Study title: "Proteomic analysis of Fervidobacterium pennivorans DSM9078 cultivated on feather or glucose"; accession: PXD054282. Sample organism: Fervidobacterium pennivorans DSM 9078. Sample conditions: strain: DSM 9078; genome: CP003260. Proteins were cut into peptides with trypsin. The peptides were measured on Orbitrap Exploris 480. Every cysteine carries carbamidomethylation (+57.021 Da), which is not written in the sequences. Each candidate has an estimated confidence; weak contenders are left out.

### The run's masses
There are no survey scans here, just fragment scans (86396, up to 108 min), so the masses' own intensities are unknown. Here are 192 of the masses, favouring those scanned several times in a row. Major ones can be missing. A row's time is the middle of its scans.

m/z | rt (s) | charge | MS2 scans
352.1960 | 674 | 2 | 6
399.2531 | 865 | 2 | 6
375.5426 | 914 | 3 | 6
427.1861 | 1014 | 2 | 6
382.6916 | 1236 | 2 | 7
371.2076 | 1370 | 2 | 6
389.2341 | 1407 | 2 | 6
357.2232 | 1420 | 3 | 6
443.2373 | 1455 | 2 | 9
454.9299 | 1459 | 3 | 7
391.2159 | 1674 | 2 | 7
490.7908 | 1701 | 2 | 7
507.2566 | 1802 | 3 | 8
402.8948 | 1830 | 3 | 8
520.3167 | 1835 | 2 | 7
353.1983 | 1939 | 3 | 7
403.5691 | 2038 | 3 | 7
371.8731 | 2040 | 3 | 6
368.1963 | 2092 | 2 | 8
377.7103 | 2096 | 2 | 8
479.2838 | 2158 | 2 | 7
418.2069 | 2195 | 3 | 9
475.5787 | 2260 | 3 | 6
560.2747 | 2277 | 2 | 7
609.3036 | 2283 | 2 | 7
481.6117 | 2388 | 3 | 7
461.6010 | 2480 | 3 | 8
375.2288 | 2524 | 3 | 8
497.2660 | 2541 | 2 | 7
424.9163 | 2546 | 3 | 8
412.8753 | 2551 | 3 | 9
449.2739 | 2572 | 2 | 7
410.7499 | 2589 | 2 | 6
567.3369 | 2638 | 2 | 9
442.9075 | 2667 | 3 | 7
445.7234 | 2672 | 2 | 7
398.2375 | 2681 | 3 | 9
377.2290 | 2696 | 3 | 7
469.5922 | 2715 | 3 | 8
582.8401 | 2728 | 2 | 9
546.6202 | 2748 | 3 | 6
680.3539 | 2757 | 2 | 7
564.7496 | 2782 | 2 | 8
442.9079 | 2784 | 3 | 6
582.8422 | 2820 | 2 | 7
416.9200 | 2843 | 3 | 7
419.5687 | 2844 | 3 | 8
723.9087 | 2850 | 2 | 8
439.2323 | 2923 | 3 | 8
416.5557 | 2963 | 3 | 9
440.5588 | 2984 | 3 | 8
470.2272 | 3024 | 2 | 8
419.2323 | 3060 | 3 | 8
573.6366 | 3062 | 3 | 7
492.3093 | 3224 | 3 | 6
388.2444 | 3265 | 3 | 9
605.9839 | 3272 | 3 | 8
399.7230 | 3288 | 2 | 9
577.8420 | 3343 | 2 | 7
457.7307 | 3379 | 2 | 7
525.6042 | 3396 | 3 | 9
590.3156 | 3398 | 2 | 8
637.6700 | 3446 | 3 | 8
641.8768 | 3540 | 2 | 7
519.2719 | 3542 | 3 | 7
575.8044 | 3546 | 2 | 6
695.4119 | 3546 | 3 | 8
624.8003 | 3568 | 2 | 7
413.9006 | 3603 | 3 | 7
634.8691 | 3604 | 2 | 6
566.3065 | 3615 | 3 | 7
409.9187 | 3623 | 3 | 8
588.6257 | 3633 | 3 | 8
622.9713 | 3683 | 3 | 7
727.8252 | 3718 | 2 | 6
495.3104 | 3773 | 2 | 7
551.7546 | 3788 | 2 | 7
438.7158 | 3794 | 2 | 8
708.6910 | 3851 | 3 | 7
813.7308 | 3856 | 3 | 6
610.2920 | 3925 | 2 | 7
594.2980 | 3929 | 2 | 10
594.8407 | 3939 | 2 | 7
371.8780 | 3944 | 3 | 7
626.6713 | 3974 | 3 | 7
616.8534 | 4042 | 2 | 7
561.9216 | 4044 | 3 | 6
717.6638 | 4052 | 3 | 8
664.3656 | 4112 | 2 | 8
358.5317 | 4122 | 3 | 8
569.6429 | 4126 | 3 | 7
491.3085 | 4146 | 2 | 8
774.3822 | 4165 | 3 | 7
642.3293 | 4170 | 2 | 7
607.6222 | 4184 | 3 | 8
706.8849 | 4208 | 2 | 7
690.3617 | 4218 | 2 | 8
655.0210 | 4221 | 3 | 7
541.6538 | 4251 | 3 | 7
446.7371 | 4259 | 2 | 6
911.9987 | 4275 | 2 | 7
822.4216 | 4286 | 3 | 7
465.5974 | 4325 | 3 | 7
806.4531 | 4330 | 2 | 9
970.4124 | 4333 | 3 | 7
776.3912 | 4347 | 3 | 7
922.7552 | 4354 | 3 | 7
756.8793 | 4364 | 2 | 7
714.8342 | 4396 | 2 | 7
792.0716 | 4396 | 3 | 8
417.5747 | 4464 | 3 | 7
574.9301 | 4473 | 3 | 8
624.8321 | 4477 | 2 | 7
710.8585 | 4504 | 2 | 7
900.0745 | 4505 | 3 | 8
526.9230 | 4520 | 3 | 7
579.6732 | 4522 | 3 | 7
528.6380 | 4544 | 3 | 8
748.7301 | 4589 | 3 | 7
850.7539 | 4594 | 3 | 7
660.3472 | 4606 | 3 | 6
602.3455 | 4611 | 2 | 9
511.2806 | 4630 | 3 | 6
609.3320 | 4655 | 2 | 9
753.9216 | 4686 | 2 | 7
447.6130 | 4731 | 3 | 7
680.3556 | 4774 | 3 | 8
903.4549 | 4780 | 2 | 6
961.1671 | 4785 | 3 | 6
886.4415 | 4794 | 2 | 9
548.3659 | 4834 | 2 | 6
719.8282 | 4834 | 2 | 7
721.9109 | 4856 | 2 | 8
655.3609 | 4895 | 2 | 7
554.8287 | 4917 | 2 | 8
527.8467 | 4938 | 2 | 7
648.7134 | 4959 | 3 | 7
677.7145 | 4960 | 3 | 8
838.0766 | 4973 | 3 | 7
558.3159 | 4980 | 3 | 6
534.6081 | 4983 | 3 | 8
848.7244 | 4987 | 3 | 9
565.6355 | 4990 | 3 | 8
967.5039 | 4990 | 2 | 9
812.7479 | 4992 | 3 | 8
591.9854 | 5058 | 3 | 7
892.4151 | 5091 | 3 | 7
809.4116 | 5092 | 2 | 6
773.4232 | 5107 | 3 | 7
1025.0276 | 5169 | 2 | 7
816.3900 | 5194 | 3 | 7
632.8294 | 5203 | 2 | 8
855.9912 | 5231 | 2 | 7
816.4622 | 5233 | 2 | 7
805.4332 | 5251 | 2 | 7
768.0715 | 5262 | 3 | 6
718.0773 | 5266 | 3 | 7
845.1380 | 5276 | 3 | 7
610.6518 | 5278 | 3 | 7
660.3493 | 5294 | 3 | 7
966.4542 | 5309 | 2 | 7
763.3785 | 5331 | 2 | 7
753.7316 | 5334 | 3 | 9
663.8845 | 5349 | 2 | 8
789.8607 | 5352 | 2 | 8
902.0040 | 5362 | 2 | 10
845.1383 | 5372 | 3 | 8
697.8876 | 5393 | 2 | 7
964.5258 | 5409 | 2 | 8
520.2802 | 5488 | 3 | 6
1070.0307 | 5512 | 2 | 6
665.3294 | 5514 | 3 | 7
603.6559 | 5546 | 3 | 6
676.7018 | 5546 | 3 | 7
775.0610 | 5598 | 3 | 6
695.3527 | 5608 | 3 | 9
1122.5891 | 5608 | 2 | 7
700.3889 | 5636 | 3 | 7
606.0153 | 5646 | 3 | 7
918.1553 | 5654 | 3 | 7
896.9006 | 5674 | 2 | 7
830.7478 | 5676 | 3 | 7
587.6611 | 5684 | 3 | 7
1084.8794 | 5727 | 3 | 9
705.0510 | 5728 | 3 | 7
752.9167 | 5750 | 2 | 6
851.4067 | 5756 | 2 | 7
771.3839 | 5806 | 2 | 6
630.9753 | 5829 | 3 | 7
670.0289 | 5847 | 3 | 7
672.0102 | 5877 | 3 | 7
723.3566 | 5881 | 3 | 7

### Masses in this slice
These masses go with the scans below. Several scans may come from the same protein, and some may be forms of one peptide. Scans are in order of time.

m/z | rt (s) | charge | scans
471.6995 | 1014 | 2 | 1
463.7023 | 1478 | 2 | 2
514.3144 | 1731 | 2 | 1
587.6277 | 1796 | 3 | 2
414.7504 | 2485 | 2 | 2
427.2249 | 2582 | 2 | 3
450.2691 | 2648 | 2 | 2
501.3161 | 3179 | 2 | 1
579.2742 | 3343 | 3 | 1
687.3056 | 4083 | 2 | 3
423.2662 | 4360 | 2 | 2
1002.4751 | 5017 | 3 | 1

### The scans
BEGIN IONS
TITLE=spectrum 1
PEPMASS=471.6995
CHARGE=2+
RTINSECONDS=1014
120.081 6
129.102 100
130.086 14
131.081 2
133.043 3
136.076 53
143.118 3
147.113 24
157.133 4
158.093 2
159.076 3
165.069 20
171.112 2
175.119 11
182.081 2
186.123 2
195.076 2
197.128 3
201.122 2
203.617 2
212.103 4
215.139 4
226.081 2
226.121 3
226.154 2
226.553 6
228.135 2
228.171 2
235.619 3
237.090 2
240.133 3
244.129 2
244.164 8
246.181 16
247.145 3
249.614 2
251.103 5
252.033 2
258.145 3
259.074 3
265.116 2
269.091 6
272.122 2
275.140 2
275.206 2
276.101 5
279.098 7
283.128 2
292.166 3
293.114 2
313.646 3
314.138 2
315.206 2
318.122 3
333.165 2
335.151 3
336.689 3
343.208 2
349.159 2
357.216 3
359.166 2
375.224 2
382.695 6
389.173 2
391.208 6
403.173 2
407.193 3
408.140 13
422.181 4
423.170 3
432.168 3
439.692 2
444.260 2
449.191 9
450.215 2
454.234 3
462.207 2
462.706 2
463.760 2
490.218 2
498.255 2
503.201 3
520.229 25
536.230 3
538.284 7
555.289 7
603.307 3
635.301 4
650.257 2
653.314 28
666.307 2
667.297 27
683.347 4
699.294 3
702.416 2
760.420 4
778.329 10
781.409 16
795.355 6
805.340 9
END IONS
Assignment: M[Oxidation]QFANCR (confident)
From: Esterase/lipase (Ferpe_1187, H9UCN7)
Ion assignments: 667.30 y5 | 520.23 y4 | 175.12 y1 | 778.33 y6-NH3 | 449.19 y3 | 795.36 y6 | 120.08 imm. F | 276.10 b2 | 212.10 b2-CH4SO | 503.20 y4-NH3 | 259.07 b2-NH3 | 133.04 imm. C(cam) | 335.15 y2 | 432.17 y3-NH3 | 423.17 b3 | 318.12 y2-NH3 | 158.09 y1-NH3

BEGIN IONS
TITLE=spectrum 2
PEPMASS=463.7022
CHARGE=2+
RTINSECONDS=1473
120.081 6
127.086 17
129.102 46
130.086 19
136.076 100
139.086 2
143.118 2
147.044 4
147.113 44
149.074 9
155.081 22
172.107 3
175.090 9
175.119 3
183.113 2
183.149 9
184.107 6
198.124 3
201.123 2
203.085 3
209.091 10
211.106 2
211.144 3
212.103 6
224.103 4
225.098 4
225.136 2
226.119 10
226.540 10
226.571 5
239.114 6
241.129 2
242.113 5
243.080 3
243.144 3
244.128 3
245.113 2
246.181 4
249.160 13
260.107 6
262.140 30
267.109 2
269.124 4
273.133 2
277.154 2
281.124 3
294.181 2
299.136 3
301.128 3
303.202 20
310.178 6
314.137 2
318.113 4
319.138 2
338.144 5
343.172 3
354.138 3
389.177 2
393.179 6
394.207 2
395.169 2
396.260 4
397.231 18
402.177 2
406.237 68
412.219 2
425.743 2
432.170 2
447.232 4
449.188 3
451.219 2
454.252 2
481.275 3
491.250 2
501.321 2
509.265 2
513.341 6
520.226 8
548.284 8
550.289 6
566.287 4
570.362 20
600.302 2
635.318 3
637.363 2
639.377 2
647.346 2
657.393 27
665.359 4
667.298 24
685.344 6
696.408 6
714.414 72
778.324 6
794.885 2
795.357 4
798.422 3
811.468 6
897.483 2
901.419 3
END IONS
Against scan 1, the neutral mass is about 15.99 Da lighter. The peaks in common include that scan's y1, y3, y4, y5 and y6. Shifted by that mass: that scan's b2 to 260.11.
Assignment: MQFANCR (fairly confident)
From: Esterase/lipase (Ferpe_1187, H9UCN7)
Ion assignments: 667.30 y5 | 520.23 y4 | 260.11 b2 | 778.32 y6-NH3 | 120.08 imm. F | 795.36 y6 | 449.19 y3 | 243.08 b2-NH3 | 175.12 y1 | 432.17 y3-NH3

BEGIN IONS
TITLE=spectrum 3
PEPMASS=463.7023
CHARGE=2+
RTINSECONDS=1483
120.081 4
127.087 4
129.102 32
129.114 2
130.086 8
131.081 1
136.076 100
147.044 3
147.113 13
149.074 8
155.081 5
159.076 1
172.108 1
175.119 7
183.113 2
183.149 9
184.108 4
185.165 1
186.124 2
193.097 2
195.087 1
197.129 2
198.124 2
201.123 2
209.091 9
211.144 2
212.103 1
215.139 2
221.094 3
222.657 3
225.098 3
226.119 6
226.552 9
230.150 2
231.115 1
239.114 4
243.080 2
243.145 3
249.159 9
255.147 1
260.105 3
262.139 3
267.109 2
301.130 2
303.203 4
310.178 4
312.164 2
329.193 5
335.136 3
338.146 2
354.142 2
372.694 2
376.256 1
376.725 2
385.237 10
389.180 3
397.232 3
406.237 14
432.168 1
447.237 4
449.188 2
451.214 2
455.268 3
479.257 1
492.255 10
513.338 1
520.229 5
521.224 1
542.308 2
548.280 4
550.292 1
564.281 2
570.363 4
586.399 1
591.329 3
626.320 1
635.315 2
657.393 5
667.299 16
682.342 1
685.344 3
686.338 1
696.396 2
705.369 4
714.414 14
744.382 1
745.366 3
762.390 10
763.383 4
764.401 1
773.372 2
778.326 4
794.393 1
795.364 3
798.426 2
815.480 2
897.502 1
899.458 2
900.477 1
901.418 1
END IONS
The same precursor as scan 2 and at about the same time. The peaks in common include scan 2's b2, y1, y3, y4, y5 and y6.
Assignment: MQFANCR (fairly confident)
From: Esterase/lipase (Ferpe_1187, H9UCN7)
Ion assignments: 667.30 y5 | 175.12 y1 | 520.23 y4 | 120.08 imm. F | 778.33 y6-NH3 | 260.11 b2 | 795.36 y6 | 243.08 b2-NH3 | 449.19 y3 | 129.11 imm. R | 432.17 y3-NH3
Probable co-eluting peptide: YGNVYGPR/2 at m/z 463.23, with 221.09 b2 | 329.19 y3 | 335.14 b3 | 492.26 y4 | 705.37 y6 | 762.39 y7

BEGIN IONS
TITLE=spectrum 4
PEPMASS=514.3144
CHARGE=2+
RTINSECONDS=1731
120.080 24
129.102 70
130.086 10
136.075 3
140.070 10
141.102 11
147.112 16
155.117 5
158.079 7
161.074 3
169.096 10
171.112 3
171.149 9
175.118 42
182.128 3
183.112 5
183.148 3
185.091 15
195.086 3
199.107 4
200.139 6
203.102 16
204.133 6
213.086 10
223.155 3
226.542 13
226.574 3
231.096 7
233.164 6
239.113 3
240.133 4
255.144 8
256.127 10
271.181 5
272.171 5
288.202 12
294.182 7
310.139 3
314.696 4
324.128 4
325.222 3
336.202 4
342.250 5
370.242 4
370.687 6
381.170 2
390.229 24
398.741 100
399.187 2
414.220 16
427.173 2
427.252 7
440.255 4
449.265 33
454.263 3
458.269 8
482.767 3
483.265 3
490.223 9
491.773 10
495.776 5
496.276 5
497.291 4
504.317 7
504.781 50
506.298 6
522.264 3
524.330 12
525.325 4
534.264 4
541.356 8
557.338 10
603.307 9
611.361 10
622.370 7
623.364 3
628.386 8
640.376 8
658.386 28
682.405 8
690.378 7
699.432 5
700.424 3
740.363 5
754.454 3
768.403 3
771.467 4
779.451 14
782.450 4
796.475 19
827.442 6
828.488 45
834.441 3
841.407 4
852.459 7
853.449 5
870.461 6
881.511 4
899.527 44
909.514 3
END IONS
Assignment: KAGLTVSVPR (confident)
From: Esterase/lipase (Ferpe_1187, H9UCN7)
Ion assignments: 828.49 y8 | 899.53 y9 | 175.12 y1 | 658.39 y6 | 557.34 y5 | 458.27 y4 | 255.14 y2-NH3 | 427.25 b9²⁺ | 200.14 b2 | 272.17 y2 | 183.11 b2-NH3 | 342.25 a4 | 771.47 y7 | 370.24 b4 | 440.26 y4-H2O | 881.51 y9-H2O | 240.13 b3-NH3 | 182.13 b2-H2O | 454.26 b5-NH3

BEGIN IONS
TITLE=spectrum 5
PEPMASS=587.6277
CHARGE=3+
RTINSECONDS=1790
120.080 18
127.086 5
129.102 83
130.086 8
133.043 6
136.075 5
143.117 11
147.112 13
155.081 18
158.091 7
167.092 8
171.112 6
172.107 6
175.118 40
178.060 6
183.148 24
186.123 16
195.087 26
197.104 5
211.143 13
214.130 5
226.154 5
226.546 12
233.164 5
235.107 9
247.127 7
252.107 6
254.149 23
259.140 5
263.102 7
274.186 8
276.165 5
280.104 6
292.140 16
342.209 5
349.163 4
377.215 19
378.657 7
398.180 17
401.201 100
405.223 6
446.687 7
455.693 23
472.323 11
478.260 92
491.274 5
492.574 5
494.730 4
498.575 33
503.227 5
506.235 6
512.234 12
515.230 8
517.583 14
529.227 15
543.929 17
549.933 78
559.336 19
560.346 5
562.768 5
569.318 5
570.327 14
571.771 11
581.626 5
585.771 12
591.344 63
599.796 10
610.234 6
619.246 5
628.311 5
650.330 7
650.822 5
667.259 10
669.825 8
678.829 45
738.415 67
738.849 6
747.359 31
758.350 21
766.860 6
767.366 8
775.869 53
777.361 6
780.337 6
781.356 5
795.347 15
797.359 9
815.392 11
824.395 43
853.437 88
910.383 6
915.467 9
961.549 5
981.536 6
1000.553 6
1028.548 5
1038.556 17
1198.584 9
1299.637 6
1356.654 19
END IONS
Assignment: LPGHGTCGKDFLTTTR (confident)
From: Esterase/lipase (Ferpe_1187, H9UCN7)
Ion assignments: 478.26 y4 | 853.44 y7 | 549.93 y15³⁺ | 738.42 y6 | 591.34 y5 | 775.87 y14²⁺ | 678.83 y12²⁺ | 824.40 y15²⁺ | 175.12 y1 | 498.58 y13³⁺ | 747.36 y13²⁺ | 195.09 GH internal | 183.15 a2 | 377.22 y3 | 1356.65 y12 | 120.08 imm. F | 155.08 PG internal | 1038.56 y9 | 292.14 PGH internal | 186.12 GK internal | 517.58 y14³⁺ | 211.14 b2 | 585.77 b11²⁺ | 512.23 b10²⁺ | 815.39 y15-H2O²⁺ | 599.80 y10²⁺ | 235.11 DF-CO internal | 1198.58 y10 | 167.09 GH-CO internal | 669.83 y12-H2O²⁺ | 767.37 y14-H2O²⁺ iso1 | 158.09 y1-NH3 | 263.10 DF internal | 610.23 PGHGTC internal | 133.04 imm. C(cam) | 1299.64 y11 | 981.54 y8 | 780.34 b8 | 252.11 GHG internal | 405.22 b4 | 766.86 y14-H2O²⁺ | 738.85 y13-NH3²⁺ | 581.63 precursor-H2O³⁺ | 503.23 b10-H2O²⁺ | 276.17 y2 | 259.14 y2-NH3 | 127.09 PG-CO internal | 491.27 y8²⁺ | 349.16 PGHG internal

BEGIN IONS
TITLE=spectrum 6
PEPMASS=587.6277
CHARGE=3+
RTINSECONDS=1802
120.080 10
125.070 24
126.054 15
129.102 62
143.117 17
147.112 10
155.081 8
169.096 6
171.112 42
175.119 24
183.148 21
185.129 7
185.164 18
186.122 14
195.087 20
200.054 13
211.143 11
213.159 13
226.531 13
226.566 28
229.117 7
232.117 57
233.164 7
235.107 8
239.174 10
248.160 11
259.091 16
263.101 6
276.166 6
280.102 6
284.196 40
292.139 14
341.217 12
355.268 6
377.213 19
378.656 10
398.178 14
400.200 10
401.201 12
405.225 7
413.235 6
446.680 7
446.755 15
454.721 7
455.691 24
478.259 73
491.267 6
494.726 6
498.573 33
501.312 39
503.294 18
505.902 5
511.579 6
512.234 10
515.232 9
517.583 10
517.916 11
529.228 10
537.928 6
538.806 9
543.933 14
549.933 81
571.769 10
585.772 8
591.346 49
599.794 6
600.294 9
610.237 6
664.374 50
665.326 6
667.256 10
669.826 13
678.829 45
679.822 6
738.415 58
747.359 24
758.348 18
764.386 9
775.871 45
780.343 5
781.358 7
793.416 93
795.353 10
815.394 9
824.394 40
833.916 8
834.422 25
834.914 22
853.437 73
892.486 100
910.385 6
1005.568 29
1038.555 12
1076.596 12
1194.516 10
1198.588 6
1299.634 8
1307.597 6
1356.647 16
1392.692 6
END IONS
The same precursor as scan 5 and at about the same time. The peaks in common include scan 5's y12, y12²⁺, y13²⁺, y13³⁺, y14²⁺, y14³⁺, y15²⁺ and y15³⁺.
Assignment: LPGHGTCGKDFLTTTR (confident)
From: Esterase/lipase (Ferpe_1187, H9UCN7)
Ion assignments: 549.93 y15³⁺ | 853.44 y7 | 478.26 y4 | 738.42 y6 | 591.35 y5 | 775.87 y14²⁺ | 678.83 y12²⁺ | 824.39 y15²⁺ | 498.57 y13³⁺ | 175.12 y1 | 747.36 y13²⁺ | 183.15 a2 | 377.21 y3 | 1356.65 y12 | 292.14 PGH internal | 669.83 y12-H2O²⁺ | 1038.56 y9 | 211.14 b2 | 517.92 y14³⁺ iso1 | 120.08 imm. F | 512.23 b10²⁺ | 517.58 y14³⁺ | 600.29 y10²⁺ iso1 | 815.39 y15-H2O²⁺ | 1299.63 y11 | 585.77 b11²⁺ | 454.72 b9²⁺ | 405.23 b4 | 599.79 y10²⁺ | 610.24 PGHGTC internal | 1198.59 y10 | 276.17 y2 | 491.27 y8²⁺ | 780.34 b8

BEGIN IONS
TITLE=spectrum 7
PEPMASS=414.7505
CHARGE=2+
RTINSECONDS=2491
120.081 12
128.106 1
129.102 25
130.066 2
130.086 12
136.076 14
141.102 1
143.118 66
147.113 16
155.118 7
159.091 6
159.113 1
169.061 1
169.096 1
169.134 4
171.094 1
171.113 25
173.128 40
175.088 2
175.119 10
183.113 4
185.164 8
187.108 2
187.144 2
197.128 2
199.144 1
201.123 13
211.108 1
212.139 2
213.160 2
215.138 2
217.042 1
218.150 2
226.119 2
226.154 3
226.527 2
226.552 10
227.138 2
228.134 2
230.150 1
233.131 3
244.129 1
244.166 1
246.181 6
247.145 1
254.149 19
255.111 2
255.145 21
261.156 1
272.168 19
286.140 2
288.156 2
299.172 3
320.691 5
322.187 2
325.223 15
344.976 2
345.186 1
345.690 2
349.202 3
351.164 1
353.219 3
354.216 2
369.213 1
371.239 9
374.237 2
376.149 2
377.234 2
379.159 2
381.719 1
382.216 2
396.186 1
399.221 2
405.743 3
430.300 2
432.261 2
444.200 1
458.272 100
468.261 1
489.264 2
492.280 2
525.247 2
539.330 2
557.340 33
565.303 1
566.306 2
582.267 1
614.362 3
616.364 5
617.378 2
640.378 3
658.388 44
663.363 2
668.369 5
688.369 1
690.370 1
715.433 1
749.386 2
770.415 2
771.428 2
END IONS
Against scan 4, the neutral mass is about 199.13 Da lighter. The peaks in common include scan 4's y1, y2, y4 and y6. Moved by the same mass: that scan's b4 to 171.11 (b2 here).
Assignment: GLTVSVPR (confident)
From: Esterase/lipase (Ferpe_1187, H9UCN7)
Ion assignments: 458.27 y4 | 143.12 a2 | 658.39 y6 | 173.13 TV-CO internal | 171.11 b2 | 255.15 y2-NH3 | 272.17 y2 | 254.15 b3-H2O | 201.12 TV internal | 175.12 y1 | 371.24 y3 | 320.69 y6-H2O²⁺ | 169.13 VP-CO internal | 183.11 TV-H2O internal | 353.22 b4-H2O | 640.38 y6-H2O | 405.74 precursor-H2O²⁺ | 197.13 VP internal | 288.16 TVS internal | 539.33 y5-H2O | 377.23 y7-H2O²⁺ | 187.14 LT-CO internal | 187.11 VS internal | 354.22 y3-NH3 | 215.14 LT internal | 159.11 VS-CO internal | 169.10 VS-H2O internal | 244.17 a3

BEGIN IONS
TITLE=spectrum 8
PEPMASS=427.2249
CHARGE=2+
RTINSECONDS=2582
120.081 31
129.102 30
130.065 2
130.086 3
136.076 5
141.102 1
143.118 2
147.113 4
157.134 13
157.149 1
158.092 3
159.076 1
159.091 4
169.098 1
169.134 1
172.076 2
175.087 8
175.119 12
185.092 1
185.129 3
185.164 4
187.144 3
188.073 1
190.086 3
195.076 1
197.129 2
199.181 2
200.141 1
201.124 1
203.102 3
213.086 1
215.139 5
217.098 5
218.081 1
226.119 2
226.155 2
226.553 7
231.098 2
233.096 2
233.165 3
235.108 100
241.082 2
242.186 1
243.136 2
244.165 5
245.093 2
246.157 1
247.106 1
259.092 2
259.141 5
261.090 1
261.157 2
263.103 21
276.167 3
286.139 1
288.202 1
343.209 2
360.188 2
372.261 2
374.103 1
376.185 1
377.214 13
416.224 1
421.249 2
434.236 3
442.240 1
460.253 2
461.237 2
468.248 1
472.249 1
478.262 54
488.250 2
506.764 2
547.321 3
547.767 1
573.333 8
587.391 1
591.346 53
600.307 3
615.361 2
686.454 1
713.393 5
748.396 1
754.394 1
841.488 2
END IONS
Relative to scan 5, this peptide measures about 907.43 Da lighter. The peaks in common include scan 5's y1, y2, y3, y4 and y5.
Assignment: DFLTTTR (confident)
From: Esterase/lipase (Ferpe_1187, H9UCN7)
Ion assignments: 235.11 a2 | 478.26 y4 | 591.35 y5 | 120.08 imm. F | 263.10 b2 | 377.21 y3 | 175.12 y1 | 573.33 y5-H2O | 215.14 LT internal | 259.14 y2-NH3 | 276.17 y2 | 158.09 y1-NH3 | 233.17 FL-CO internal | 187.14 LT-CO internal | 203.10 TT internal | 461.24 y4-NH3 | 245.09 b2-H2O | 360.19 y3-NH3 | 197.13 LT-H2O internal | 261.16 FL internal | 460.25 y4-H2O | 376.19 b3 | 185.09 TT-H2O internal
Probable co-eluting peptide: IVDLKLQEPAR/3 at m/z 427.92, with 246.16 y2 | 343.21 y3 | 472.25 y4 | 600.31 y5 | 713.39 y6 | 841.49 y7

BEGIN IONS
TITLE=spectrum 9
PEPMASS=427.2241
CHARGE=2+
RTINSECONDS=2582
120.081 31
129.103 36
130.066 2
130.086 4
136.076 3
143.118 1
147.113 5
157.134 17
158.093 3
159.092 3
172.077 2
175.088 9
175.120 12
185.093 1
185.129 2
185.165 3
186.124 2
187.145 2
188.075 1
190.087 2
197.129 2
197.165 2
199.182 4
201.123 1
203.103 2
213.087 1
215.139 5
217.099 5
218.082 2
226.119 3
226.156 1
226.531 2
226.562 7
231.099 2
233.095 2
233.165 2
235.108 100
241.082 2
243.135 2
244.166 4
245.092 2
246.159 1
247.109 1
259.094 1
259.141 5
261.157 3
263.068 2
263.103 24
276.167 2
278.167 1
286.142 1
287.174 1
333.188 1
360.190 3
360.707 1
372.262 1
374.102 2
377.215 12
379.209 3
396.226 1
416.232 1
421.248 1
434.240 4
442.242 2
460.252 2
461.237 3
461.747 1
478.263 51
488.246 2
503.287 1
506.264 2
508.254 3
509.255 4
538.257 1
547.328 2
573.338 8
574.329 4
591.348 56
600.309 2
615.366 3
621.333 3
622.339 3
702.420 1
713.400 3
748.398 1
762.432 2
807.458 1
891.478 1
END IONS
The same precursor as scan 8 and at about the same time. The peaks in common include that scan's b2, y1, y2, y3, y4 and y5.
Assignment: DFLTTTR (confident)
From: Esterase/lipase (Ferpe_1187, H9UCN7)
Ion assignments: 235.11 a2 | 591.35 y5 | 478.26 y4 | 120.08 imm. F | 263.10 b2 | 377.22 y3 | 175.12 y1 | 573.34 y5-H2O | 259.14 y2-NH3 | 215.14 LT internal | 461.24 y4-NH3 | 158.09 y1-NH3 | 360.19 y3-NH3 | 276.17 y2 | 245.09 b2-H2O | 187.15 LT-CO internal | 460.25 y4-H2O | 203.10 TT internal | 197.13 LT-H2O internal | 287.17 y5-H2O²⁺ | 360.71 y6-H2O²⁺ | 185.09 TT-H2O internal

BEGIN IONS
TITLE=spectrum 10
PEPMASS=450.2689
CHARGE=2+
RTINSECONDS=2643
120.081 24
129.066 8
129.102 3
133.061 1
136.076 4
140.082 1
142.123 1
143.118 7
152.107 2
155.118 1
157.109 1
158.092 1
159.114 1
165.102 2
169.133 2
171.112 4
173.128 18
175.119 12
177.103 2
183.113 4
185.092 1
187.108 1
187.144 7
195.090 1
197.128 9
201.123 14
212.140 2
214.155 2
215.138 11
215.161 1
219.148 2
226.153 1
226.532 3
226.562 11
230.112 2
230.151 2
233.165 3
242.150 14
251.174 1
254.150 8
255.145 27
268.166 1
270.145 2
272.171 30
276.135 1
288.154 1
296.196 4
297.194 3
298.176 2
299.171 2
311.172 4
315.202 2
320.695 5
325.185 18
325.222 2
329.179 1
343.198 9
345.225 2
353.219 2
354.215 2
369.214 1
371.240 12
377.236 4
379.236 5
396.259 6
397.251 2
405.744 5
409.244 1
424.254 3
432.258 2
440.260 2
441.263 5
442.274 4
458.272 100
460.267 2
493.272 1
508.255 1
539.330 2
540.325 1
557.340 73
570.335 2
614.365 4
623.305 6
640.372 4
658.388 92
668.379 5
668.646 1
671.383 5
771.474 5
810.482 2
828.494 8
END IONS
Against scan 7, this peptide measures about 71.04 Da heavier. Shared peaks include scan 7's y1, y2, y3, y4 and y6. Shifted by that mass: scan 7's b2 to 242.15 (b3 here).
Assignment: AGLTVSVPR (confident)
From: Esterase/lipase (Ferpe_1187, H9UCN7)
Ion assignments: 458.27 y4 | 658.39 y6 | 557.34 y5 | 272.17 y2 | 255.15 y2-NH3 | 173.13 TV-CO internal | 325.19 b4-H2O | 242.15 b3 | 201.12 TV internal | 175.12 y1 | 371.24 y3 | 215.14 LT internal | 343.20 b4 | 197.13 VP internal | 129.07 b2 | 828.49 y8 | 143.12 GL-CO internal | 187.14 LT-CO internal | 405.74 y8-H2O²⁺ | 320.70 y6-H2O²⁺ | 771.47 y7 | 441.26 precursor-H2O²⁺ | 377.24 y7-H2O²⁺ | 171.11 GL internal | 183.11 TV-H2O internal | 640.37 y6-H2O | 424.25 b5-H2O | 315.20 a4 | 539.33 y5-H2O | 169.13 VP-CO internal | 270.15 TVS-H2O internal | 440.26 y4-H2O | 810.48 y8-H2O | 354.22 y3-NH3 | 214.16 a3 | 187.11 VS internal | 288.15 TVS internal | 158.09 y1-NH3 | 157.11 y1-H2O | 159.11 VS-CO internal

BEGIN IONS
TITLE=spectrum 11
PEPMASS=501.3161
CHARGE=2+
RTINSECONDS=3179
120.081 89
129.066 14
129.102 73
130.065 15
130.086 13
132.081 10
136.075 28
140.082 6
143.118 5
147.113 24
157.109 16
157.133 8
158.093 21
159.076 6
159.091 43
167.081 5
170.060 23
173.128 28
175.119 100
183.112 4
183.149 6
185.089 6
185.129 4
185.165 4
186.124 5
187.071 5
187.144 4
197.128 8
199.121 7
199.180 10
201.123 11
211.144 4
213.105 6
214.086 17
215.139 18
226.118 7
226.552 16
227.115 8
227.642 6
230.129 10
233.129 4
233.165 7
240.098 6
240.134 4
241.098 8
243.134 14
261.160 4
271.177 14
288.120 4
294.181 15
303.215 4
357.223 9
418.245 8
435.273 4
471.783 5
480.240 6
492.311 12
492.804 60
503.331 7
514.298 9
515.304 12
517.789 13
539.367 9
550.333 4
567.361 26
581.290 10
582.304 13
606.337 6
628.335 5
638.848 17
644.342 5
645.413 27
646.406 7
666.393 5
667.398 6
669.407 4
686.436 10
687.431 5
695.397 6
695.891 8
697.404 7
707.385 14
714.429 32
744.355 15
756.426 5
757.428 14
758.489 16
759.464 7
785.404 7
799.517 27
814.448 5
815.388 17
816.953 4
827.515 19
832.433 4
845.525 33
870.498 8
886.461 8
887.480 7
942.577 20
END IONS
Assignment: RSLPIFLR (confident)
From: Esterase/lipase (Ferpe_1187, H9UCN7)
Ion assignments: 175.12 y1 | 120.08 imm. F | 492.80 precursor-NH3²⁺ | 845.53 y7 | 714.43 b6 | 799.52 a7 | 645.41 y5 | 567.36 b5 | 158.09 y1-NH3 | 827.52 b7 | 157.11 y1-H2O | 758.49 y6 | 271.18 y2-NH3 | 492.31 precursor-H2O²⁺ | 686.44 a6 | 357.22 b3 | 539.37 a5 | 227.12 b2-NH3 | 418.25 y3-NH3 | 697.40 b6-NH3 | 227.64 b4²⁺ | 550.33 b5-NH3 | 435.27 y3

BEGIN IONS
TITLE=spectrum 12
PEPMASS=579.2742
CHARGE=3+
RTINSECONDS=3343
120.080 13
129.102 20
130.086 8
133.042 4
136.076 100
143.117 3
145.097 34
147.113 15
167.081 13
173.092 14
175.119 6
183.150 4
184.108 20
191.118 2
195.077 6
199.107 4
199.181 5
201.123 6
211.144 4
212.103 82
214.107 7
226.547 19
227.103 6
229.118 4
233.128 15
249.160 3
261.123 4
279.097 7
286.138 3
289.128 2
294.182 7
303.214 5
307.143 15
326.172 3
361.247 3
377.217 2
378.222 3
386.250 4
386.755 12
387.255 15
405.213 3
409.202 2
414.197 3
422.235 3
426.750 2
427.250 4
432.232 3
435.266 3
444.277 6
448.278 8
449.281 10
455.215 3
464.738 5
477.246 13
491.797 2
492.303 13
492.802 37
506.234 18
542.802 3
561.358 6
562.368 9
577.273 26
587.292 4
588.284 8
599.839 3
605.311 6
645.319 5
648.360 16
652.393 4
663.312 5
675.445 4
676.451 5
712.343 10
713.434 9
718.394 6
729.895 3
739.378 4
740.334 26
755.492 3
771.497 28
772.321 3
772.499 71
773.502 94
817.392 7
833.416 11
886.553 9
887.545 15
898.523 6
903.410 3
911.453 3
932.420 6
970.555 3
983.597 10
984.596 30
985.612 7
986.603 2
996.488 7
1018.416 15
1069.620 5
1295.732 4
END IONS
Assignment: RAYDAYYDLQGICK (confident)
From: Esterase/lipase (Ferpe_1187, H9UCN7)
Ion assignments: 136.08 imm. Y | 740.33 b6 | 577.27 b5 | 129.10 y1-H2O | 506.23 b4 | 147.11 y1 | 1018.42 b8 | 307.14 y2 | 477.25 y4 | 833.42 y7 | 712.34 a6 | 588.28 y5-NH3 | 130.09 y1-NH3 | 996.49 y8 | 605.31 y5 | 718.39 y6 | 133.04 imm. C(cam) | 414.20 DLQG internal | 903.41 b7
Probable co-eluting peptide: TAPNPIISTLK/2 at m/z 577.84, with 173.09 b2 | 361.25 y3 | 448.28 y4 | 561.36 y5 | 771.50 y7

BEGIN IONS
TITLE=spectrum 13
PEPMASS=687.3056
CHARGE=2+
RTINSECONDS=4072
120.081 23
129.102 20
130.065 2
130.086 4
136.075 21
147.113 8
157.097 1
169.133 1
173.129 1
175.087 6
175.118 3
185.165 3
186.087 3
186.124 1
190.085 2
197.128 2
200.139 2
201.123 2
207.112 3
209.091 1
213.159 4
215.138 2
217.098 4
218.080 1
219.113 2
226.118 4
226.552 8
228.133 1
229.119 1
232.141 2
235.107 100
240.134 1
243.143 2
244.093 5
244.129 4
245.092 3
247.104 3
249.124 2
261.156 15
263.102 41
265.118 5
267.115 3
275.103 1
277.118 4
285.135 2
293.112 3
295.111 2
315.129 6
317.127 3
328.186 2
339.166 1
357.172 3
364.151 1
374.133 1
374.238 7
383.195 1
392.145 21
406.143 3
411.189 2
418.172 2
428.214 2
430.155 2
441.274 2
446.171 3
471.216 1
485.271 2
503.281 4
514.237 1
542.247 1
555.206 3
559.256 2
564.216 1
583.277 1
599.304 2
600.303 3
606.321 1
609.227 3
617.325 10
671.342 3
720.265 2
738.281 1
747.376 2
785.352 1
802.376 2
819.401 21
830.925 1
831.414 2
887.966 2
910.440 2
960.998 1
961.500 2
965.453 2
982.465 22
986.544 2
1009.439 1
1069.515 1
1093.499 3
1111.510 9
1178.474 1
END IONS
Assignment: DFEYMANELNK (confident)
From: Esterase/lipase (Ferpe_1187, H9UCN7)
Ion assignments: 235.11 a2 | 263.10 b2 | 120.08 imm. F | 982.47 y8 | 819.40 y7 | 136.08 imm. Y | 392.15 b3 | 129.10 y1-H2O | 261.16 y2 | 617.33 y5 | 1111.51 y9 | 147.11 y1 | 374.24 y3 | 315.13 ANE internal | 265.12 EY-CO internal | 244.09 NE internal | 503.28 y4 | 130.09 y1-NH3 | 277.12 FE internal | 244.13 y2-NH3 | 446.17 MANE internal | 293.11 EY internal | 600.30 y5-NH3 | 245.09 b2-H2O | 186.09 AN internal | 1093.50 y9-H2O | 267.12 YM-CO internal | 317.13 MAN internal | 555.21 b4 | 243.14 y2-H2O | 802.38 y7-NH3 | 428.21 ANEL internal | 295.11 YM internal | 200.14 LN-CO internal | 485.27 y4-H2O | 249.12 FE-CO internal | 374.13 b3-H2O | 364.15 a3 | 228.13 LN internal | 275.10 EY-H2O internal | 471.22 NELN internal

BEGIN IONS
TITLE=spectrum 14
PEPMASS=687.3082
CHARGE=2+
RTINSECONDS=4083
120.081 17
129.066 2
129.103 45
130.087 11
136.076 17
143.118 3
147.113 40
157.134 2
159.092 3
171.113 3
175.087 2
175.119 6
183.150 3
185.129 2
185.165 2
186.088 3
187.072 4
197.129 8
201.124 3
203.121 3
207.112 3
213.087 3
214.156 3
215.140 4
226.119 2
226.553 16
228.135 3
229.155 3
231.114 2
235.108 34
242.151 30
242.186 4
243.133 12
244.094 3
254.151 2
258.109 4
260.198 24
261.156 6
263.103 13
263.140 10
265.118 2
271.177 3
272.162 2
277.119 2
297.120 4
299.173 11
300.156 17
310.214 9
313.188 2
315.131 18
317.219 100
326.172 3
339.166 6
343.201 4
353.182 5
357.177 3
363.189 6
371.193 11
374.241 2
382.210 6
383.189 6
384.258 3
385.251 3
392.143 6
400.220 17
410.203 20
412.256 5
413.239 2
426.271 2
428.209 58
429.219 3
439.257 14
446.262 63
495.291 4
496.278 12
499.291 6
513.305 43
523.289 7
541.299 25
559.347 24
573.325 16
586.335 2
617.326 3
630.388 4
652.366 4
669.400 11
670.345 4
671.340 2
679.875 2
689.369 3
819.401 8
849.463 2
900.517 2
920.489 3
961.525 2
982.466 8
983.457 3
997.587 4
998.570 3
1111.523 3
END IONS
Same precursor as scan 13 and at about the same time. The peaks in common include scan 13's b3, y1, y2, y3, y5, y7, y8 and y9.
Assignment: DFEYMANELNK (confident)
From: Esterase/lipase (Ferpe_1187, H9UCN7)
Ion assignments: 129.10 y1-H2O | 147.11 y1 | 235.11 a2 | 410.20 y7²⁺ | 315.13 ANE internal | 136.08 imm. Y | 300.16 y5-H2O²⁺ | 120.08 imm. F | 263.10 b2 | 130.09 y1-NH3 | 982.47 y8 | 819.40 y7 | 339.17 NEL-H2O internal | 261.16 y2 | 392.14 b3 | 297.12 ANE-H2O internal | 670.35 y6-H2O | 1111.52 y9 | 617.33 y5 | 357.18 NEL internal | 671.34 y6-NH3 | 374.24 y3

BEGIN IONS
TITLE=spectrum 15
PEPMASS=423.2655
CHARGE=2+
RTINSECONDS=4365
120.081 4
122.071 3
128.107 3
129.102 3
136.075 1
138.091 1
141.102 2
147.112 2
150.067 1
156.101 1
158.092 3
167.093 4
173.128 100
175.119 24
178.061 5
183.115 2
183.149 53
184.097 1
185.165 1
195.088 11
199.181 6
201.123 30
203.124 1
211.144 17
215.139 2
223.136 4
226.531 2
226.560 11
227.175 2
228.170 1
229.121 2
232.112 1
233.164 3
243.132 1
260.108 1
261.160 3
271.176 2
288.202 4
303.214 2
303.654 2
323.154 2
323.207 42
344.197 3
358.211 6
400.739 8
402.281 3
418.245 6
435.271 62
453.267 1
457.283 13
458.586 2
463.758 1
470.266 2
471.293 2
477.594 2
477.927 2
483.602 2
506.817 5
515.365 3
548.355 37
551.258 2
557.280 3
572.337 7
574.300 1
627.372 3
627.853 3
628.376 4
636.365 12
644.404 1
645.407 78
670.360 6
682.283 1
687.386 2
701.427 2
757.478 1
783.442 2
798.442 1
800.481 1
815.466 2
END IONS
Against scan 11, the neutral mass is about 156.10 Da lighter. Recurring here: that scan's y1, y3 and y5. Shifted by that mass: scan 11's b3 to 201.12 (b2 here).
Assignment: SLPIFLR (fairly confident)
From: Esterase/lipase (Ferpe_1187, H9UCN7)
Ion assignments: 173.13 a2 | 645.41 y5 | 435.27 y3 | 183.15 LP-CO internal | 323.21 y5²⁺ | 548.36 y4 | 201.12 b2 | 175.12 y1 | 211.14 LP internal | 358.21 PIF internal | 418.25 y3-NH3 | 288.20 y2 | 628.38 y5-NH3 | 120.08 imm. F | 261.16 IF internal | 158.09 y1-NH3 | 233.16 IF-CO internal | 183.12 b2-H2O | 271.18 y2-NH3 | 471.29 LPIF internal

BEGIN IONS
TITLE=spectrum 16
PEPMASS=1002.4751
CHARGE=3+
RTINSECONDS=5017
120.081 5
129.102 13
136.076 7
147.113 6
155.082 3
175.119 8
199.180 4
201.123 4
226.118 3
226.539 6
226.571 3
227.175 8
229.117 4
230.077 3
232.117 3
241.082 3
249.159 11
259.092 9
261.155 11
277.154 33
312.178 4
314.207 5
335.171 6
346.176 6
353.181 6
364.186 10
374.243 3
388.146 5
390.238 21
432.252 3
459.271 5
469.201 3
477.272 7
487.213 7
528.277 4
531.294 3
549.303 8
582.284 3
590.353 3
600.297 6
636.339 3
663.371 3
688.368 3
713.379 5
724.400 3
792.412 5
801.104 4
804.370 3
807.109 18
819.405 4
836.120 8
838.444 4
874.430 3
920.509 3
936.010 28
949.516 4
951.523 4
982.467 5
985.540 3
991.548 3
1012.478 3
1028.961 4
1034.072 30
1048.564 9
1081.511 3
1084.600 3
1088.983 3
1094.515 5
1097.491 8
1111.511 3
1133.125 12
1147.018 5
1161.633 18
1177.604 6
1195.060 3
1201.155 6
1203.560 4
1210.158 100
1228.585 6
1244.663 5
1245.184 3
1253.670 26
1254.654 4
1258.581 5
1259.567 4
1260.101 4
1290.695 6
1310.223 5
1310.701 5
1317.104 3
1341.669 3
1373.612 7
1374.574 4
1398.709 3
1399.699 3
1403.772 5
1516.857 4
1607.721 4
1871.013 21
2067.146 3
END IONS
Against scan 14, the neutral mass is about 1631.80 Da heavier. Shared peaks include that scan's y1, y2, y3, y7, y8 and y9.
Assignment: GGDTGVLLVHGFTGSPHDFEYMANELNK (confident)
From: Esterase/lipase (Ferpe_1187, H9UCN7)
Ion assignments: 129.10 y1-H2O | 261.16 y2 | 1097.49 y19²⁺ | 136.08 imm. Y | 1373.61 y11 | 487.21 b6 | 147.11 y1 | 600.30 b7 | 1258.58 y10 | 388.15 b5 | 982.47 y8 | 713.38 b8 | 120.08 imm. F | 1147.02 y20²⁺ | 1260.10 y22²⁺ | 1203.56 y21²⁺ | 949.52 b10 | 1028.96 y18²⁺ | 1254.65 b13 | 1607.72 y13 | 819.41 y7 | 804.37 y13²⁺ | 374.24 y3 | 688.37 y6 | 469.20 b6-H2O | 230.08 b3 | 1111.51 y9 | 582.28 b7-H2O | 874.43 b18²⁺ | 1012.48 b20²⁺ | 1398.71 b15 | 1195.06 b23²⁺ | 1088.98 y19-NH3²⁺

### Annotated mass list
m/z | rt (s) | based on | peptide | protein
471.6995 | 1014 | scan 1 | M[Oxidation]QFANCR | Esterase/lipase (H9UCN7)
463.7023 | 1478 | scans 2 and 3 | MQFANCR | Esterase/lipase (H9UCN7)
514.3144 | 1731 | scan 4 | KAGLTVSVPR | Esterase/lipase (H9UCN7)
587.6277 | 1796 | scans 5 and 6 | LPGHGTCGKDFLTTTR | Esterase/lipase (H9UCN7)
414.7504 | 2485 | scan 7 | GLTVSVPR | Esterase/lipase (H9UCN7)
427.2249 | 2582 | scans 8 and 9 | DFLTTTR | Esterase/lipase (H9UCN7)
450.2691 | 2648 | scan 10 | AGLTVSVPR | Esterase/lipase (H9UCN7)
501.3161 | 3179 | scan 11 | RSLPIFLR | Esterase/lipase (H9UCN7)
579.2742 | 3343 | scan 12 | RAYDAYYDLQGICK | Esterase/lipase (H9UCN7)
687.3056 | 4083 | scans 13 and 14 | DFEYMANELNK | Esterase/lipase (H9UCN7)
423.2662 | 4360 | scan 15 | SLPIFLR | Esterase/lipase (H9UCN7)
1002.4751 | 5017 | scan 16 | GGDTGVLLVHGFTGSPHDFEYMANELNK | Esterase/lipase (H9UCN7)

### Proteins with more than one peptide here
- Scans 1, 2, 3, 4, 5, 6, 7, 8, 9, 10, 11, 12, 13, 14, 15 and 16: 11 peptides of Esterase/lipase (Ferpe_1187, H9UCN7). These scans cover residues 1-7, 11-71 and 77-90 of its 253 residues.